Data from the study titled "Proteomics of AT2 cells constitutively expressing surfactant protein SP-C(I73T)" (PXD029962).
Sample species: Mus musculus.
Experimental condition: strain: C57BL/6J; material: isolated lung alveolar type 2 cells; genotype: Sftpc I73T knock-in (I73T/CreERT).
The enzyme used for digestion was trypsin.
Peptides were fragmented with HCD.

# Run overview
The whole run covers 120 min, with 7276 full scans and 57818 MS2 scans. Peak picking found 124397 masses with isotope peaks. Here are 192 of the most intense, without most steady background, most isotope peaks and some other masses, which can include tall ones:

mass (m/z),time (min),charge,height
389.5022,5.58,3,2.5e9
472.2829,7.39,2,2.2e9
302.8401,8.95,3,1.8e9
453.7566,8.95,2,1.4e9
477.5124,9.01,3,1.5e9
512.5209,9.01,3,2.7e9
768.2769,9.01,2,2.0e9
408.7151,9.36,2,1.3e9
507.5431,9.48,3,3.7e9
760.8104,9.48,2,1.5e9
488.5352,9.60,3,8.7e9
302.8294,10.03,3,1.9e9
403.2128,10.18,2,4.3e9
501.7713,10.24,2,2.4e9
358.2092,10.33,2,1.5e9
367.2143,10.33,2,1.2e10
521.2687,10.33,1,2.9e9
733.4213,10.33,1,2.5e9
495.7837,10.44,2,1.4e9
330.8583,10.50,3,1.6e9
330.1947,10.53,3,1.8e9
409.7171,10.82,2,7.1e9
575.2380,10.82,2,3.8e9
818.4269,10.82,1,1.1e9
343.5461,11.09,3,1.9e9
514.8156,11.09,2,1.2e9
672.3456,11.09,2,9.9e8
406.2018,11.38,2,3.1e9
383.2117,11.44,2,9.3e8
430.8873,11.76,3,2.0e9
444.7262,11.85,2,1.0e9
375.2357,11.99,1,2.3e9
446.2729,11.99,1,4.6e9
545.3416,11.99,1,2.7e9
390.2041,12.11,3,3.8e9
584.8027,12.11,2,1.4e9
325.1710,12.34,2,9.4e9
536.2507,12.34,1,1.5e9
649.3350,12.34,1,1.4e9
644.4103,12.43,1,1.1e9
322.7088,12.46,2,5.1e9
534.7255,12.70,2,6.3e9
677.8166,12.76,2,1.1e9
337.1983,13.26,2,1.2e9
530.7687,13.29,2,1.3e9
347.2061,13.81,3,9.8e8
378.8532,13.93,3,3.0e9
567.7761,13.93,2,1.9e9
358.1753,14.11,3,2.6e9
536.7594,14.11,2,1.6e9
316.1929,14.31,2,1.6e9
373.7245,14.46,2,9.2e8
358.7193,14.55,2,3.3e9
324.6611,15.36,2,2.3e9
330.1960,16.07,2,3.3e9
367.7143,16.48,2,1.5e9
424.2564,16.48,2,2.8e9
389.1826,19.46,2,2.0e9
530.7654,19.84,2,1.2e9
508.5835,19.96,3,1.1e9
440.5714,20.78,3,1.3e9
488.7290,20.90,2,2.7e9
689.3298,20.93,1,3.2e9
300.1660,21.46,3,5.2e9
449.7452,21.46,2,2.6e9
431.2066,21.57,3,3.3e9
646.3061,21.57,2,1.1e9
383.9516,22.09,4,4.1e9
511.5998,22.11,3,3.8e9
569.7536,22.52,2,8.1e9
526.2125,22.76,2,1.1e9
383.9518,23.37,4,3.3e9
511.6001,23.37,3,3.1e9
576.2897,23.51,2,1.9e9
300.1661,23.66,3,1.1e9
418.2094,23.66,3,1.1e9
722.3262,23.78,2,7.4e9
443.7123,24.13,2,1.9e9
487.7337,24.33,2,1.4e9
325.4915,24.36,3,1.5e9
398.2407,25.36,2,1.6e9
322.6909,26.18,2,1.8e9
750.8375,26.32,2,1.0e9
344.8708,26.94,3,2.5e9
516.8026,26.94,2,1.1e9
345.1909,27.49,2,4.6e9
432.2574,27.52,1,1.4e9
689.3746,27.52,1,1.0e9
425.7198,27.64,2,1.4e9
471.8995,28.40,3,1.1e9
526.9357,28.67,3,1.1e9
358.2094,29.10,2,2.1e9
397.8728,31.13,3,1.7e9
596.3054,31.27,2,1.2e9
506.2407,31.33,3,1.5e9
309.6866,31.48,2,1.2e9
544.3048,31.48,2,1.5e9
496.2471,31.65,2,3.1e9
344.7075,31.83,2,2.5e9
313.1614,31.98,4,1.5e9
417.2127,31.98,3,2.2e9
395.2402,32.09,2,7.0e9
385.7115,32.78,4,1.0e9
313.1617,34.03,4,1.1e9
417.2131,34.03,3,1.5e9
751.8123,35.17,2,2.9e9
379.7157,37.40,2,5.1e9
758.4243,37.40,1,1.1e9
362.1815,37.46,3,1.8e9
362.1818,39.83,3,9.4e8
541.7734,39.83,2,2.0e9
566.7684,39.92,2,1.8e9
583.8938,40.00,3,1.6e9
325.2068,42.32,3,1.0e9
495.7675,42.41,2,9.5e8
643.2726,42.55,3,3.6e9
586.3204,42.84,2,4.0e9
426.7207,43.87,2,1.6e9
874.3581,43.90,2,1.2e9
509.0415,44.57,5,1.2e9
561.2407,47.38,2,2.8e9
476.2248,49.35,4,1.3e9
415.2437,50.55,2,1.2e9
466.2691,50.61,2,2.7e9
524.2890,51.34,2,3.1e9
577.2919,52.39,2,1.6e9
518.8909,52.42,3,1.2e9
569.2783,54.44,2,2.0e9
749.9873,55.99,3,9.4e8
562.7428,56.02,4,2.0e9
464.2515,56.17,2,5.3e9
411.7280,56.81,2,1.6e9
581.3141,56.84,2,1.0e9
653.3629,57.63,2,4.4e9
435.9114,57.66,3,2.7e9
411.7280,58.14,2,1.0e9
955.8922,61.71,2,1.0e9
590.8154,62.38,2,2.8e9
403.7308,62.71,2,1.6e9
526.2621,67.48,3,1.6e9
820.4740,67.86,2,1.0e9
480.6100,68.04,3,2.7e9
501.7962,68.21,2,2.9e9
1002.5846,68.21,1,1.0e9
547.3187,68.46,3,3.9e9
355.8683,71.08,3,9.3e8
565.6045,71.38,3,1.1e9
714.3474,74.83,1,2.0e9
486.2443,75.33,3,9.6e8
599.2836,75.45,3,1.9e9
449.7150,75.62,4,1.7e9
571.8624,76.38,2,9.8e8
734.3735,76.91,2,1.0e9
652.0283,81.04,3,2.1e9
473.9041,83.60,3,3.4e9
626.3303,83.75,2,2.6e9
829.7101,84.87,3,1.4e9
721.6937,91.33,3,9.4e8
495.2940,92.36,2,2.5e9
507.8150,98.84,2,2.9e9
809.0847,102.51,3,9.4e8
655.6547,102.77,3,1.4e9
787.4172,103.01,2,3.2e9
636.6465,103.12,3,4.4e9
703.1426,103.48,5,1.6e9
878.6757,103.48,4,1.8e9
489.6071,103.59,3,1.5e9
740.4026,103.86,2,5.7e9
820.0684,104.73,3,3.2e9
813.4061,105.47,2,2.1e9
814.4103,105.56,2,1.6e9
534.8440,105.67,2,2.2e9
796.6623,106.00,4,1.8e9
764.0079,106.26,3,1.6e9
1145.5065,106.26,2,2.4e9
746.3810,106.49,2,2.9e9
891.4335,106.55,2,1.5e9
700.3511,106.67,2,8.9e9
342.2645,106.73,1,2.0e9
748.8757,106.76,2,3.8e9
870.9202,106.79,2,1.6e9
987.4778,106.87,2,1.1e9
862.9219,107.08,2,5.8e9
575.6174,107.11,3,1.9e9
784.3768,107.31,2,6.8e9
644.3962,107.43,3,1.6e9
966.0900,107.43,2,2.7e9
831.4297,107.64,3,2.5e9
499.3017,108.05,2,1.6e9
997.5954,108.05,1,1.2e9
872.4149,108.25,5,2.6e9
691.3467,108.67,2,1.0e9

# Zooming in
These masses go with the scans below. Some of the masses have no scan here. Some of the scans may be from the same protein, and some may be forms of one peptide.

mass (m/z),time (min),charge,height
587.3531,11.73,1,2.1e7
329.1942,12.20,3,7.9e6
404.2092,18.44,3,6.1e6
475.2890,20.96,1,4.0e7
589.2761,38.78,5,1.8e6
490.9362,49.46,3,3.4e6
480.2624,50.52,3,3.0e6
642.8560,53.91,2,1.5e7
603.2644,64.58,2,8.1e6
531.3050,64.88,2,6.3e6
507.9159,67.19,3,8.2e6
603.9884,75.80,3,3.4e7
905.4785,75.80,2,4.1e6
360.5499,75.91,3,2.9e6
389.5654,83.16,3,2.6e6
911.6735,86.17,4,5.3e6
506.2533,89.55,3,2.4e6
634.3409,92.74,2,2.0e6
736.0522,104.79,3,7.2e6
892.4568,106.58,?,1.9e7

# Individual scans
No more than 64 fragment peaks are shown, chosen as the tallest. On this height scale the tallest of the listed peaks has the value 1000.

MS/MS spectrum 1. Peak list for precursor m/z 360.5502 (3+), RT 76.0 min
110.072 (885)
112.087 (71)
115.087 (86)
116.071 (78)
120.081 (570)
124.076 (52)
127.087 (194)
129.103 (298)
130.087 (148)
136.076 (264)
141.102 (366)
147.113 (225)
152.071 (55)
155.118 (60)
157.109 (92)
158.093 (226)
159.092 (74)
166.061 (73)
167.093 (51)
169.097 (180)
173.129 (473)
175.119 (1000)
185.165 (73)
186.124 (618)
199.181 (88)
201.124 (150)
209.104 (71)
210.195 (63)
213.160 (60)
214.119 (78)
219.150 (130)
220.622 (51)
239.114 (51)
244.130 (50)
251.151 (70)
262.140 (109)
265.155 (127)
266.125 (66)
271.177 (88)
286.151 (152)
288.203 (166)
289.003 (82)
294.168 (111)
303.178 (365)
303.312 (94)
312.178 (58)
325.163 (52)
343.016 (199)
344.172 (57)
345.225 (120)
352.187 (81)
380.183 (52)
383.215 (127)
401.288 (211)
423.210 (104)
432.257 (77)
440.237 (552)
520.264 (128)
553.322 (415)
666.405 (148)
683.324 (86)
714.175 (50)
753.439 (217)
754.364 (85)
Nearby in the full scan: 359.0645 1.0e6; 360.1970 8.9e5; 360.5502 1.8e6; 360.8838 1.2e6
Rank 1: NVLSLLHQR (0.99)
Identified fragments: y1 175.12, H immonium 110.07, a2 186.12, y3 440.24, int LS-CO 173.13, y4 553.32, y2 303.18, y1-NH3 158.09, y6 753.44, y2-NH3 286.15, int LS 201.12, y5 666.41, y3-NH3 423.21, y1-H2O 157.11, b2 214.12, int VL-CO 185.17, R-NH3 immonium 112.09, int LH 251.15, int HQ 266.13, int VL 213.16, y3++ 220.62

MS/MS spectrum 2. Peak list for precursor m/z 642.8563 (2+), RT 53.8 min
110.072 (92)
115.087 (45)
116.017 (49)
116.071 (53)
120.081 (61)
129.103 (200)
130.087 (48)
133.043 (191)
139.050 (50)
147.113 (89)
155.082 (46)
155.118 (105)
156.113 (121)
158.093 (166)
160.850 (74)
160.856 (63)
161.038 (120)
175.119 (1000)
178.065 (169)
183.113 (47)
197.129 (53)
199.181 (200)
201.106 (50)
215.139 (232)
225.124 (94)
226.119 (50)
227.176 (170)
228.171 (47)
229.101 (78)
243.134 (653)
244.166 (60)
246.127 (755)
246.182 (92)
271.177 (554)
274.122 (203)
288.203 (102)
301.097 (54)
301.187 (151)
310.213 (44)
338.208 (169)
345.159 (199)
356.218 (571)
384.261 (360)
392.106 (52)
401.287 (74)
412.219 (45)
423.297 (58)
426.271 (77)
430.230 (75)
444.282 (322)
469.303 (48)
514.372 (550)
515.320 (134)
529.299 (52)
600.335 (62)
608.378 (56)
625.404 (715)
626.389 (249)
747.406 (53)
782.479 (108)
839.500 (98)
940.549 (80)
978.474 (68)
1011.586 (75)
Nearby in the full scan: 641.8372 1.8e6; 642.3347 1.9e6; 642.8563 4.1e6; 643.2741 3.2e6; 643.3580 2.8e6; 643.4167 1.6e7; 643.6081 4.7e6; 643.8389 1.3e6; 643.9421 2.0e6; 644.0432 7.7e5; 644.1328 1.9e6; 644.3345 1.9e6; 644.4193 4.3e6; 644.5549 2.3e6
Rank 1: C[Carbamidomethyl]LATGPGIAPTVK (0.99)
Identified fragments: a2 246.13, y4 444.28, b2 274.12, y1-H2O 129.10, b3 345.16, a1 133.04, y5 515.32, y8 782.48, y9 839.50, y2 246.18, y1 147.11, y10 940.55, y4-H2O 426.27, y11 1011.59, y1-NH3 130.09, y2-H2O 228.17
Apparently also in the isolation window: C[Carbamidomethyl]C[Carbamidomethyl]AADDKEAC[Carbamidomethyl]FAVEGPK, charge 3, m/z 643.27; its peaks: y2 244.17, y3 301.19, b3 392.11, y4 430.23, y5 529.30, y6 600.34, y7 747.41, y9 978.47

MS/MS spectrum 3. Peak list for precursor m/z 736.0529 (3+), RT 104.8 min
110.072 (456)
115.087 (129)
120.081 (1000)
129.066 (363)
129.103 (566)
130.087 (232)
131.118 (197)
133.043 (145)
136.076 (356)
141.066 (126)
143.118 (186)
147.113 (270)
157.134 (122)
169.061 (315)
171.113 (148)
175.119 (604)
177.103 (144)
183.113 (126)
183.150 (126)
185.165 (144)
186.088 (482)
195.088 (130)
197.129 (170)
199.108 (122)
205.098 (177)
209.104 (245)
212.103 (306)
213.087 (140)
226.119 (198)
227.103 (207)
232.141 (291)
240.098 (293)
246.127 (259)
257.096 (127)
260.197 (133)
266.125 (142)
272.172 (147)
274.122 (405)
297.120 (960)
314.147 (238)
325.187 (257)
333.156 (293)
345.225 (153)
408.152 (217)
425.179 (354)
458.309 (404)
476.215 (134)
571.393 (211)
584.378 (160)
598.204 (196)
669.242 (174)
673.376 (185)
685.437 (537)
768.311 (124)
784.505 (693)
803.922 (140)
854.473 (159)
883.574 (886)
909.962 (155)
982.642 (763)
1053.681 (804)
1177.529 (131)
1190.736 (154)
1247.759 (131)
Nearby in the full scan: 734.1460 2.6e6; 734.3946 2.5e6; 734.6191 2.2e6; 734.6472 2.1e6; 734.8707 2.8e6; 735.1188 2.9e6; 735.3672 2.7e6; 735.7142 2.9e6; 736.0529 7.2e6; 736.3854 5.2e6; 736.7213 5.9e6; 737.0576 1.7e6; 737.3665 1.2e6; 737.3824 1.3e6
Rank 1: EGQQLC[Carbamidomethyl]QDGHAVVVNILIGR (0.99)
Identified fragments: b3-H2O 297.12, y8 883.57, y10 1053.68, y9 982.64, y7 784.51, y1 175.12, y6 685.44, int GQ 186.09, H immonium 110.07, int LC[Carbamidomethyl] 274.12, y4 458.31, b4-H2O 425.18, b2-H2O 169.06, y2 232.14, int LC[Carbamidomethyl]-CO 246.13, int HA 209.10, int GQQ 314.15, y5 571.39, int AV-CO 143.12, y11 1190.74, y3 345.23, int AV 171.11, C(cam) immonium 133.04, int GHA 266.13, y12 1247.76, int GH 195.09

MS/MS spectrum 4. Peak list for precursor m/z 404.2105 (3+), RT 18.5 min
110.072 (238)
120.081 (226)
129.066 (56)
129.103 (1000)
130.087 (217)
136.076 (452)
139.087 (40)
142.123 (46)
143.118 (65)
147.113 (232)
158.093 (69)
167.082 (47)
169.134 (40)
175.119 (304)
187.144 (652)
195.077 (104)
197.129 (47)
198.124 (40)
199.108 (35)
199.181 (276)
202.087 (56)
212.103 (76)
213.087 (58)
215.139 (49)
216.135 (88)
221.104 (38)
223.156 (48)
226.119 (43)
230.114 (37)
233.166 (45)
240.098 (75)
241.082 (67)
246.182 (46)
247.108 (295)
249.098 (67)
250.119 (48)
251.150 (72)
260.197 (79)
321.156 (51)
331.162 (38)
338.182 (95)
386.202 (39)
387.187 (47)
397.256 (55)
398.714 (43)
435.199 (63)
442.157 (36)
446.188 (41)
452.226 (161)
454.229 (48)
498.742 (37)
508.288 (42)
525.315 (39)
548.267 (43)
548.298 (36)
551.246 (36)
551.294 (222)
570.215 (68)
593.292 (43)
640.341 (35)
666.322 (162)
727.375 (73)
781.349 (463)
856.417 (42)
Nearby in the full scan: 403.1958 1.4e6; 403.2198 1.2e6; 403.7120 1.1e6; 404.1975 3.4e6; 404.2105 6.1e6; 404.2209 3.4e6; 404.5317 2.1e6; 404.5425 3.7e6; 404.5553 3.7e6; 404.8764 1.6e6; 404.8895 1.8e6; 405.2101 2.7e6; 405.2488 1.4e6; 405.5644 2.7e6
Rank 1: TLSKDDVNYR (0.90)
Identified fragments: a2 187.14, y6 781.35, Y immonium 136.08, y1 175.12, y4 551.29, y5 666.32, y3 452.23, y2 338.18, y1-NH3 158.09, y3-NH3 435.20, y2-NH3 321.16, b2 215.14, b2-H2O 197.13, int SKDD 446.19, int SKD 331.16, y8++ 498.74

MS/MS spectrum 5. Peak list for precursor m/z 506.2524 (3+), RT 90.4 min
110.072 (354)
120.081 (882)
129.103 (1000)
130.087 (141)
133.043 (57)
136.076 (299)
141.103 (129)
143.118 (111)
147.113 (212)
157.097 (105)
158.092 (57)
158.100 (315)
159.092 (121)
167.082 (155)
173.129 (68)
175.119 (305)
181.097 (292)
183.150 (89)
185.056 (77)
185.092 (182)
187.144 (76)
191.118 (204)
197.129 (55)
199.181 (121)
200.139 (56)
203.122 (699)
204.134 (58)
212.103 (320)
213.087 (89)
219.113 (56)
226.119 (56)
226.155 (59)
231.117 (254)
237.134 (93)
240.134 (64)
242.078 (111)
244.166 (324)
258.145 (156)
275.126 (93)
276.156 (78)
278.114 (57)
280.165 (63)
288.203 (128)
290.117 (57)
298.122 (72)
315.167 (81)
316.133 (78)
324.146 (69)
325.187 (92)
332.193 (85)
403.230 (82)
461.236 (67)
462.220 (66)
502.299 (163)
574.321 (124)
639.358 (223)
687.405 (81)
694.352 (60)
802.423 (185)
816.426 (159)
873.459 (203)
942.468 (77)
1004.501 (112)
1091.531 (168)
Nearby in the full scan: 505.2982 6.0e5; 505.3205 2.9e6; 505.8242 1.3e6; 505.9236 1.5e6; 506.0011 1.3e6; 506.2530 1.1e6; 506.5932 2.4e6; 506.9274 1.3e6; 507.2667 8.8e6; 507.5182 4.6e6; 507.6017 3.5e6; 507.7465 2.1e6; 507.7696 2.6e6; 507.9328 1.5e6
Rank 1: no reliable match

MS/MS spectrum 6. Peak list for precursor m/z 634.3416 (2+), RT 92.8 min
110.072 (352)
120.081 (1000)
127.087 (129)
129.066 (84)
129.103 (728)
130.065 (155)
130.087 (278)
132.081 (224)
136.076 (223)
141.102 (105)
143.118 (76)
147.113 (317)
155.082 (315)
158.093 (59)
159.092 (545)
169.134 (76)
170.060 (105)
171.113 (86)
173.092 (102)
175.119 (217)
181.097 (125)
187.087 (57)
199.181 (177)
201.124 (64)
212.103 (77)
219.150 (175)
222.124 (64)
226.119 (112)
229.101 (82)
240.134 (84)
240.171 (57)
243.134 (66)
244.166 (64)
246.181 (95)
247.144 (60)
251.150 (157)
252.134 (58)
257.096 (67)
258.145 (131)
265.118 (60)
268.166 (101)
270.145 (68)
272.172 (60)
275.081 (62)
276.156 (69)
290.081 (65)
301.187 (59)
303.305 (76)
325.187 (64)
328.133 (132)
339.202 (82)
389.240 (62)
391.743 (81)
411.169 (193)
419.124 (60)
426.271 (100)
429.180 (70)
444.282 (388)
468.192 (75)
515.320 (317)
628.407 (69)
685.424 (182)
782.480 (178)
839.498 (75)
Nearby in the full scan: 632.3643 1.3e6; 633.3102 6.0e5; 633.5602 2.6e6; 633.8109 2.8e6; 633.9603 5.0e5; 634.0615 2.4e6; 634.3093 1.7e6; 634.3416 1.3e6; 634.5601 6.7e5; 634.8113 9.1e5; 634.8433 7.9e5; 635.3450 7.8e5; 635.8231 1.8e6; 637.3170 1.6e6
Relative to scan 2, the neutral mass is about 17.03 Da lighter. Shared peaks include that scan's y1, y2, y4, y5, y8 and y9. Moved by the same mass: that scan's b2 to 257.10, b3 to 328.13.
Rank 1: C[Pyro-carbamidomethyl]LATGPGIAPTVK (0.75)
Identified fragments: y1-H2O 129.10, y4 444.28, y1 147.11, y5 515.32, y1-NH3 130.09, b4-H2O 411.17, y7 685.42, y8 782.48, b3 328.13, int PGI 268.17, y4-H2O 426.27, y2 246.18, a2 229.10, int PGIA 339.20, y8++ 391.74, int GPG 212.10, b5-H2O 468.19, y9 839.50, b4 429.18, y6 628.41, int APT 270.15, b2 257.10, int GPGI 325.19, int APT-H2O 252.13

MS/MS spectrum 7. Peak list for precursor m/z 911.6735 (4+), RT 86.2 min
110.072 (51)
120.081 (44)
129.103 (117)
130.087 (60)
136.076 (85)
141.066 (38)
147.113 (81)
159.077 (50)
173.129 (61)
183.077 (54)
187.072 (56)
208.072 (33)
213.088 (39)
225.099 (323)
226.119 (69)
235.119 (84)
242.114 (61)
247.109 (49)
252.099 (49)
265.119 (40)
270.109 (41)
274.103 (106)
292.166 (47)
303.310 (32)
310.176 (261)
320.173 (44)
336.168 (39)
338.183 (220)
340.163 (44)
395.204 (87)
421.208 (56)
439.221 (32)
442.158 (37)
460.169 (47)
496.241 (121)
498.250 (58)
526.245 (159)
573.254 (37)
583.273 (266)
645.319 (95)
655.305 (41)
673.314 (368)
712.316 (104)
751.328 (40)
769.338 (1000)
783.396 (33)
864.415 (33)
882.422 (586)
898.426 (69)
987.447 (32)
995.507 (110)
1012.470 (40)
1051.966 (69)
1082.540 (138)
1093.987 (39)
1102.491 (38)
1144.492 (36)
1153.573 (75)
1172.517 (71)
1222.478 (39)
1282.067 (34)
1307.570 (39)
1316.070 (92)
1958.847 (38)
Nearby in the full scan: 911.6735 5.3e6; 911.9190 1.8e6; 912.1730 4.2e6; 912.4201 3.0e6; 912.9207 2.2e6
Rank 1: SHLGMFPQNSTSEANRDTETGTEASILGESGEYK (0.99)
Identified fragments: y7 769.34, y8 882.42, b6 673.31, b2 225.10, y5 583.27, y2 310.18, b3 338.18, b5 526.25, y10 1082.54, y4 496.24, y1-H2O 129.10, y9 995.51, int GES 274.10, y6 712.32, a6 645.32, b25-H2O++ 1316.07, b4 395.20, Y immonium 136.08, y1 147.11, y11 1153.57, b22-H2O++ 1172.52, b19++ 1051.97, b8 898.43, int PQ 226.12, y1-NH3 130.09, a5 498.25, int GE 187.07, y3-H2O 421.21, H immonium 110.07, int TG 159.08, y2-H2O 292.17, int PQN 340.16, b3-H2O 320.17, F immonium 120.08, b6-H2O 655.31, b9 1012.47, y7-H2O 751.33, int TG-H2O 141.07, b20++ 1102.49, y8-H2O 864.42, y3 439.22, b18++ 987.45

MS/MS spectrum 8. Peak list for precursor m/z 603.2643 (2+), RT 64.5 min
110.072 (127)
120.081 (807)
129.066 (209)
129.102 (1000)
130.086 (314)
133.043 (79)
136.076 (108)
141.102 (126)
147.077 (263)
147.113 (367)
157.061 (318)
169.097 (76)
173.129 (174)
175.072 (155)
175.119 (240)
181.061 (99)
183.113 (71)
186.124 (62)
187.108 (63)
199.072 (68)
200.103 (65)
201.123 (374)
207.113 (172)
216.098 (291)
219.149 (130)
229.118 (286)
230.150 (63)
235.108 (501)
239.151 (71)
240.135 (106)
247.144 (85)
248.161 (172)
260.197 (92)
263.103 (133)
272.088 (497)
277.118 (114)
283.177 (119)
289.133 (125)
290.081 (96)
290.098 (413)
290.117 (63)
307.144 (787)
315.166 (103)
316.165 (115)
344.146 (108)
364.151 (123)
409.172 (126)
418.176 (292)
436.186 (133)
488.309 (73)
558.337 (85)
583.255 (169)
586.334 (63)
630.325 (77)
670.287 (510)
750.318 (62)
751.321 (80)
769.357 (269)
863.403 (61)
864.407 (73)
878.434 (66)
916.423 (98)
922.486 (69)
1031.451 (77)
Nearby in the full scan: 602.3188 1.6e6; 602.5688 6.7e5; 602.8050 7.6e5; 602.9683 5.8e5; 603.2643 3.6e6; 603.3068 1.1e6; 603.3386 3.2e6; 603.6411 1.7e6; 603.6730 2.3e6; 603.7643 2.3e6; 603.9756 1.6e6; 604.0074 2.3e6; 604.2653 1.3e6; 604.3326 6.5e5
Rank 1: SSDFVSFEC[Carbamidomethyl]K (0.99)
Identified fragments: y1-H2O 129.10, F immonium 120.08, y2 307.14, y5 670.29, int SF 235.11, b3-H2O 272.09, b3 290.10, y1 147.11, b2-H2O 157.06, y1-NH3 130.09, y3-H2O 418.18, y6 769.36, a2 147.08, int SF-CO 207.11, y4 583.26, b2 175.07, y3 436.19, int DF 263.10, int FV-CO 219.15, y2-H2O 289.13, int SFE 364.15, int FE 277.12, y7 916.42, int EC[Carbamidomethyl] 290.08, int FV 247.14, C(cam) immonium 133.04, y8 1031.45, int VS-H2O 169.10, int VS 187.11, y2-NH3 290.12

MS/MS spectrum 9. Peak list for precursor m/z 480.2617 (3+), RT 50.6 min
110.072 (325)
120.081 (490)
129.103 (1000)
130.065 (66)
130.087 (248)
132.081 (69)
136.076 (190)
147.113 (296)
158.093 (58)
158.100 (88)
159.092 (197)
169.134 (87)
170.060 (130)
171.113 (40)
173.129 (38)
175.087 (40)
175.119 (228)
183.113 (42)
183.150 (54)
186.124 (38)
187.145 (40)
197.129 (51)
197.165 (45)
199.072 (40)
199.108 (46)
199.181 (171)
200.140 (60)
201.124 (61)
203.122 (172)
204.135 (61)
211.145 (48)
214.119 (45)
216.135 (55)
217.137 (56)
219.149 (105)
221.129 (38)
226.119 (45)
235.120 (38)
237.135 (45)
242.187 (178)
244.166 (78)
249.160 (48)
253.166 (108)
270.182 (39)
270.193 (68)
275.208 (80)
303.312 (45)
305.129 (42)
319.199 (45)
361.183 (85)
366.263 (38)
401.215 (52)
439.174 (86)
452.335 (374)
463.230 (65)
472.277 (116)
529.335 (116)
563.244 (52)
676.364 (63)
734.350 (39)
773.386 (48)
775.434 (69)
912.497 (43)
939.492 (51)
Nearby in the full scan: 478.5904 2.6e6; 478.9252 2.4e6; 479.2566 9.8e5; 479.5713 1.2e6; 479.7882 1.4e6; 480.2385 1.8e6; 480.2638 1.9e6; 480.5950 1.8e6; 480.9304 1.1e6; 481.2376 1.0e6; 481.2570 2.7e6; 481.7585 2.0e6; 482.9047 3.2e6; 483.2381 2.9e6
Rank 1: [Carbamidomethyl]-VIMVTGDHPITAK (0.75)
Identified fragments: a1 129.10, H immonium 110.07, y1 147.11, y1-NH3 130.09, a2 242.19, y5 529.34, int DHPI 463.23, y2-NH3 201.12, y2-H2O 200.14, y9 939.49, b7 773.39, y3 319.20, b2 270.18

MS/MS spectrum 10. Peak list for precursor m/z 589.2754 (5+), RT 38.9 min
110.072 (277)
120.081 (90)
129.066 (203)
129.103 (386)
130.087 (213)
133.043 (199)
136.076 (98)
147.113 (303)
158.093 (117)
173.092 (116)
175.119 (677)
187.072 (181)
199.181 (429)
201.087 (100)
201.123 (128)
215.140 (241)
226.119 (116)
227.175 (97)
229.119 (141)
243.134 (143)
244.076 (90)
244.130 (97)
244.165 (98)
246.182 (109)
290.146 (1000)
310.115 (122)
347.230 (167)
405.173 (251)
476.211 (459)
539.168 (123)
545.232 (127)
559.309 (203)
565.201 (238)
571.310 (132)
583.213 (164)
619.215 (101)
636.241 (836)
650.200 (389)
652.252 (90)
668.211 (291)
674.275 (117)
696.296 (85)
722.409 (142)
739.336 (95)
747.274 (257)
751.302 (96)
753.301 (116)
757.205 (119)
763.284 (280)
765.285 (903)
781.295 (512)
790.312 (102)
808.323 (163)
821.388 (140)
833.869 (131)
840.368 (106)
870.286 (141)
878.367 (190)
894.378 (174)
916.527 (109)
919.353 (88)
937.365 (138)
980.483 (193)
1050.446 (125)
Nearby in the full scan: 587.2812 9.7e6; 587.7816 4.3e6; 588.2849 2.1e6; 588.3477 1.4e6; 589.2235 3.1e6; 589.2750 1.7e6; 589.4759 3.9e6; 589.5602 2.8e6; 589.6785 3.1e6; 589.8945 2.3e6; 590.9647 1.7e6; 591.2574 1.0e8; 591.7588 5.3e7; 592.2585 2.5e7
Rank 1: ILEGDHGSPAGEIDDEDKDKDETETVK (0.60)
Identified fragments: a2 199.18, y1-H2O 129.10, y1 147.11, H immonium 110.07, y1-NH3 130.09, y5-H2O 559.31, y3 347.23, y7 821.39, y14++ 833.87, y2 246.18, b2 227.18

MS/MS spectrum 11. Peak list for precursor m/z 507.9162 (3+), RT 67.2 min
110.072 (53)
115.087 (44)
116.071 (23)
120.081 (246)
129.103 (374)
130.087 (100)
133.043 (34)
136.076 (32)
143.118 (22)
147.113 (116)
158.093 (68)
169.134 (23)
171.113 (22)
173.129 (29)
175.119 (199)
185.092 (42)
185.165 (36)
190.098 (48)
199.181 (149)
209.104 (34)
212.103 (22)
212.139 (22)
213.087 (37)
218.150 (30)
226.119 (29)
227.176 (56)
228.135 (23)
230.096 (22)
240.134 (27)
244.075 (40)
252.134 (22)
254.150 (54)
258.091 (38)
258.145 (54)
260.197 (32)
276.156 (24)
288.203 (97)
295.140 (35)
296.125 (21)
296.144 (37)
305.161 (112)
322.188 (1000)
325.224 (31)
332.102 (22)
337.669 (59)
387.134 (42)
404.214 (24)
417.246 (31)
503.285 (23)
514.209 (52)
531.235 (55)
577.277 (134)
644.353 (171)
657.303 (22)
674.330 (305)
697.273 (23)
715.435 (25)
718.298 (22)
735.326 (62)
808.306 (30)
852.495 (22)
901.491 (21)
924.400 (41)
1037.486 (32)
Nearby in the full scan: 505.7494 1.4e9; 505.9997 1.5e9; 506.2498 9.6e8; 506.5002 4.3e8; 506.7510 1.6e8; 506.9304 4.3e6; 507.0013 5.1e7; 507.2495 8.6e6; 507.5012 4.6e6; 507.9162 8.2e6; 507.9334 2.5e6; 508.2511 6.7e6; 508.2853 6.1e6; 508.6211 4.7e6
Rank 1: KAC[Carbamidomethyl]GNFGIPC[Carbamidomethyl]ELR (0.99)
Identified fragments: y5 674.33, F immonium 120.08, y1 175.12, y4 577.28, y2 288.20, y1-NH3 158.09, b7 735.33, y5++ 337.67, b5 531.24, b5-NH3 514.21, int PC[Carbamidomethyl]E 387.13, C(cam) immonium 133.04, y3 417.25, y5-NH3 657.30, b7-NH3 718.30, int C[Carbamidomethyl]GN 332.10

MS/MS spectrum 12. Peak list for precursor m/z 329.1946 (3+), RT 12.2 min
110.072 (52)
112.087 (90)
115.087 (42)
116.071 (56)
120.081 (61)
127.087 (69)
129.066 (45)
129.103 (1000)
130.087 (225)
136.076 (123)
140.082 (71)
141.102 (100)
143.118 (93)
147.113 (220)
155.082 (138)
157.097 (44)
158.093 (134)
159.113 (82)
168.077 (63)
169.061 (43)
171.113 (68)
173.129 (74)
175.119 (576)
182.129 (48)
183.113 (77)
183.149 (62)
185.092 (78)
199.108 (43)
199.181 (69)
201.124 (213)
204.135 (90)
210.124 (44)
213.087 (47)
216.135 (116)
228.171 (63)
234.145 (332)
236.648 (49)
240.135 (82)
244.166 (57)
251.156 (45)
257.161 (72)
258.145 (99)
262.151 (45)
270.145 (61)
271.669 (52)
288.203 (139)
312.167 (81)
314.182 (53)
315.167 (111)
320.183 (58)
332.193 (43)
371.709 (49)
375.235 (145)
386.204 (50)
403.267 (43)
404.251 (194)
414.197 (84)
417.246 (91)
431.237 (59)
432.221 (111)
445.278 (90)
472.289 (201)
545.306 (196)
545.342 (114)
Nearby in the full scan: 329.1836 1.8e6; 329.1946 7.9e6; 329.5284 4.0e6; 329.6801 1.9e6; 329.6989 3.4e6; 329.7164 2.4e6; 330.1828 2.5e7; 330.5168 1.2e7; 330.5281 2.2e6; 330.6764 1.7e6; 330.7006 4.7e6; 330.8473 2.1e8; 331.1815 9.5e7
Rank 1: VKAEGPGLSK (0.99)
Identified fragments: y1-H2O 129.10, y2 234.15, y1-NH3 130.09, y1 147.11, y4 404.25, y2-H2O 216.14, b3-H2O++ 141.10, b2 228.17, y5++ 251.16

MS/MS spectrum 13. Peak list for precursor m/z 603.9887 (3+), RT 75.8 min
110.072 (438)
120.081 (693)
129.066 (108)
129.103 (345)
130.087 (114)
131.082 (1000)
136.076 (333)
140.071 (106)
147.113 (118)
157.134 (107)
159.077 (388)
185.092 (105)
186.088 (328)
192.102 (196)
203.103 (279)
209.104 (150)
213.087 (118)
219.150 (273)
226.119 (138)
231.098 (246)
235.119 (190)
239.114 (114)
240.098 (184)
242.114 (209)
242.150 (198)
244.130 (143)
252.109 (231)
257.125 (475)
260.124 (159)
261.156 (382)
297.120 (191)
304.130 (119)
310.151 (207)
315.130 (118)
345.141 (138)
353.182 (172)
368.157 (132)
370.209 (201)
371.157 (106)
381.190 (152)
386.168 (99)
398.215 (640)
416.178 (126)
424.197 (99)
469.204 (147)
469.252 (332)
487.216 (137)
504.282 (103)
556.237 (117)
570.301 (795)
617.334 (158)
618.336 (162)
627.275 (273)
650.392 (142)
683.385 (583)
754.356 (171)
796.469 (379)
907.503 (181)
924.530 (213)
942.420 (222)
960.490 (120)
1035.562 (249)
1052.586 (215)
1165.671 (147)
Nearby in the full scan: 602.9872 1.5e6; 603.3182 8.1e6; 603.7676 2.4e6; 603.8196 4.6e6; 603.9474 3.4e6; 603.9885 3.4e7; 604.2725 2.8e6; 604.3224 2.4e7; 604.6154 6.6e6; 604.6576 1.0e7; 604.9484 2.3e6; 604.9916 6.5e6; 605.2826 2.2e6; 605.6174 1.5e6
Rank 1: SATENAAIQQLITAHNK (0.99)
Identified fragments: y2++ 131.08, y5 570.30, y3 398.22, y6 683.39, int QQ 257.13, H immonium 110.07, b2 159.08, y2 261.16, y7 796.47, y1-H2O 129.10, y4 469.25, int NA 186.09, int TE-CO 203.10, b7-H2O 627.28, y9-NH3 1035.56, int TE 231.10, int HN 252.11, y9 1052.59, y8 924.53, b3-H2O 242.11, int TAH 310.15, int IQQ 370.21, int IQ 242.15, int ENA-H2O 297.12, y8-NH3 907.50, b3 260.12, y3-NH3 381.19, int AH 209.10, y10 1165.67, y2-NH3 244.13, int TEN 345.14, int ATEN 416.18, int TE-H2O 213.09, int ENA 315.13, y1 147.11, b6-H2O 556.24, y1-NH3 130.09, b4-H2O 371.16, int ENAA 386.17, int TAHN 424.20

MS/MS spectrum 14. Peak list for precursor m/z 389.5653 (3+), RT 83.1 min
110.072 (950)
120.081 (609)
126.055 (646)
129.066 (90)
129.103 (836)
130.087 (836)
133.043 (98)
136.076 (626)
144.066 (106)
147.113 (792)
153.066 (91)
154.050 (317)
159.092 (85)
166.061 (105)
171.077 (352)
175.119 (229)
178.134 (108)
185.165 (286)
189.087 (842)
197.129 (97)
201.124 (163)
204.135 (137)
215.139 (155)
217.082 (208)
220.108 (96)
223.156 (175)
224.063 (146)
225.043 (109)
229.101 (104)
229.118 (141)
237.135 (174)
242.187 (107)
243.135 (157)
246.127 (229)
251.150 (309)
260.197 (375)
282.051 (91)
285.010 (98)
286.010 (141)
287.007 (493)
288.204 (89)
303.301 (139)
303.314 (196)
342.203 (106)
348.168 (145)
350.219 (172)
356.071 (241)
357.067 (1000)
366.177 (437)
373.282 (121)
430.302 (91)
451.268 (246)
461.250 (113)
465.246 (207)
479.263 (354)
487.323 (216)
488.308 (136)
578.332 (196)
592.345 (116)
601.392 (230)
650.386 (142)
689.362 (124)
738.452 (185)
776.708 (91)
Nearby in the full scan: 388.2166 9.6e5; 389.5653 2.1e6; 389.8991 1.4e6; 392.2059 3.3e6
Rank 1: SELVHIDIIK (0.99)
Identified fragments: H immonium 110.07, a2 189.09, y1-H2O 129.10, y1-NH3 130.09, y1 147.11, int HID 366.18, y2 260.20, int ELVH 479.26, y5 601.39, b2 217.08, int VHID 465.25, y6 738.45, int LVH 350.22, y4 488.31, y3 373.28, y2-H2O 242.19, int ELV 342.20

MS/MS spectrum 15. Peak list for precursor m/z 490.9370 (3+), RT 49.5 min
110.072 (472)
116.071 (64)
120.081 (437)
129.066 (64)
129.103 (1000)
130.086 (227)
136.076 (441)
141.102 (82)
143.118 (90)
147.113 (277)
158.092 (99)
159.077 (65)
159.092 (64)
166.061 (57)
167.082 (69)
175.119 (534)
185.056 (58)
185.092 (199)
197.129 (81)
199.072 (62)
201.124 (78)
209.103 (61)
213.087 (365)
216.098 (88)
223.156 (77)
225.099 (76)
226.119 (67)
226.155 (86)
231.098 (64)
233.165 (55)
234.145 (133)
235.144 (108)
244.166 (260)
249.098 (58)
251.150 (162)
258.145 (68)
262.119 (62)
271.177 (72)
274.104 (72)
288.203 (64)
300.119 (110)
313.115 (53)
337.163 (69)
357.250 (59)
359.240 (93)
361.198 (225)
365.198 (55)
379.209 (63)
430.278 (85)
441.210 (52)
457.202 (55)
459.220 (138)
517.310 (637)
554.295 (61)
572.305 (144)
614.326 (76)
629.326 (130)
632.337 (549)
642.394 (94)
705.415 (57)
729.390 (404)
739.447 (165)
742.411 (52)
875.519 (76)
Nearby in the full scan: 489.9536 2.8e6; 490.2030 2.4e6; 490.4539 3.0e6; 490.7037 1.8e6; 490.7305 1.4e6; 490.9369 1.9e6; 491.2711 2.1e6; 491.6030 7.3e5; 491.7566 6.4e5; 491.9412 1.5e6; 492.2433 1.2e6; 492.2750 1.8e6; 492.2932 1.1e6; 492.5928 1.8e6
Rank 1: GIKGESGLPDSAALR (0.99)
Identified fragments: y5 517.31, y6 632.34, y1 175.12, y7 729.39, b6 572.31, b7 629.33, int PDS 300.12, y1-NH3 158.09, y3 359.24, a2 143.12, y4 430.28, b3-H2O++ 141.10, y6-H2O 614.33, y2-NH3 271.18, int GES 274.10, int SGL 258.15, y2 288.20, b6-H2O 554.30, y7++ 365.20, b8 742.41

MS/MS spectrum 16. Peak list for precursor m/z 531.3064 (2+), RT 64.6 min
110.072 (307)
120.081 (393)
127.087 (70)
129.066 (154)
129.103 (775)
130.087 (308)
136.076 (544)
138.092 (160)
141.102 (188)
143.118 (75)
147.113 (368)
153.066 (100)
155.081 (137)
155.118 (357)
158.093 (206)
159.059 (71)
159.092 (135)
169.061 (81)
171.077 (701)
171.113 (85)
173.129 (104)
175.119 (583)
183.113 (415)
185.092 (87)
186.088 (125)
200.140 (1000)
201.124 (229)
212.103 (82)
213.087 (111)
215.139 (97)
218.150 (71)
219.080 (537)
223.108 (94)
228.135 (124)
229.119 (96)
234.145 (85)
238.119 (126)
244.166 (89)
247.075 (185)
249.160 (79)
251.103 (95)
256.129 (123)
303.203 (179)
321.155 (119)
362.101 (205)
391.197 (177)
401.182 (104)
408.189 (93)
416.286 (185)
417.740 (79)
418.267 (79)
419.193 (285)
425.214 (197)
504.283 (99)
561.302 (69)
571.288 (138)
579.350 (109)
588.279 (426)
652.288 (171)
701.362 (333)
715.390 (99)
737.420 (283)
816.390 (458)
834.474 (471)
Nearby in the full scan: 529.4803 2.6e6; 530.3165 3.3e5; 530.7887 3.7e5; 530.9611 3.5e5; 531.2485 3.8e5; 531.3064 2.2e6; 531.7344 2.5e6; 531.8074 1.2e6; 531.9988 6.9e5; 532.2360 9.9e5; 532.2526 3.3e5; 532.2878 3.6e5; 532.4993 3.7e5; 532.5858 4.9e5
Rank 1: NLPGTYIGVK (0.99)
Identified fragments: a2 200.14, y1-H2O 129.10, Y immonium 136.08, y8 834.47, y1 147.11, y1-NH3 130.09, int PGTY 419.19, y7 737.42, y4 416.29, y3 303.20, int PGT-H2O 238.12, b2 228.14, int PGT 256.13, y5 579.35, y8++ 417.74
Apparently also in the isolation window: DMDLYSYR, charge 2, m/z 531.73; its peaks: y1 175.12, b2 247.08, b3 362.10, y3 425.21, y4 588.28, y5 701.36, y6 816.39

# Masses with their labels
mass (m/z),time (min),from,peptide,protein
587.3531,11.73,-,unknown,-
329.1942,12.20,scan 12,VKAEGPGLSK,Flnb
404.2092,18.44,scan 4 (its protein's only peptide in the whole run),TLSKDDVNYR,Ptdss1 (rests on one peptide)
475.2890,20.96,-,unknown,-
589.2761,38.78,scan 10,ILEGDHGSPAGEIDDEDKDKDETETVK (uncertain),"Pcm1, if the peptide is right"
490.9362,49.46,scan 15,GIKGESGLPDSAALR,Sftpd
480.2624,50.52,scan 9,[Carbamidomethyl]-VIMVTGDHPITAK (uncertain),"Atp1a1 (or a close relative), if the peptide is right"
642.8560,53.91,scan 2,C[Carbamidomethyl]LATGPGIAPTVK,Flnb
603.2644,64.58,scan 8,SSDFVSFEC[Carbamidomethyl]K,Il33
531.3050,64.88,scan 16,NLPGTYIGVK,Il33
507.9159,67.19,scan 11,KAC[Carbamidomethyl]GNFGIPC[Carbamidomethyl]ELR,Paics
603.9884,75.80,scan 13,SATENAAIQQLITAHNK,Sftpd
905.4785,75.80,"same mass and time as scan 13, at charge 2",SATENAAIQQLITAHNK,Sftpd
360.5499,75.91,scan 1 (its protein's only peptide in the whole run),NVLSLLHQR,Slc25a17 (rests on one peptide)
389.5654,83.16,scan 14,SELVHIDIIK,Dnai1
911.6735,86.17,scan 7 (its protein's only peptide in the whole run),SHLGMFPQNSTSEANRDTETGTEASILGESGEYK,Ptrh2 (rests on one peptide)
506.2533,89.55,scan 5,unknown,-
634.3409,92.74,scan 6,C[Pyro-carbamidomethyl]LATGPGIAPTVK (uncertain),"Flnb, if the peptide is right"
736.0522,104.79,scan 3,EGQQLC[Carbamidomethyl]QDGHAVVVNILIGR,Ilvbl
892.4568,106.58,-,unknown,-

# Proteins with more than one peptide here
- Scans 2 and 12: 2 peptides of Filamin-B (Flnb, Q80X90). These scans cover residues 848-857 and 1617-1629 of its 2602 residues. Scan 6 may belong here too.
- Scans 8 and 16: 2 peptides of Interleukin-33 (Il33, Q8BVZ5). These scans cover residues 223-242 of its 266 residues.
- Scans 13 and 15: 2 peptides of Pulmonary surfactant-associated protein D (Sftpd, P50404). These scans cover residues 213-227 and 292-308 of its 374 residues.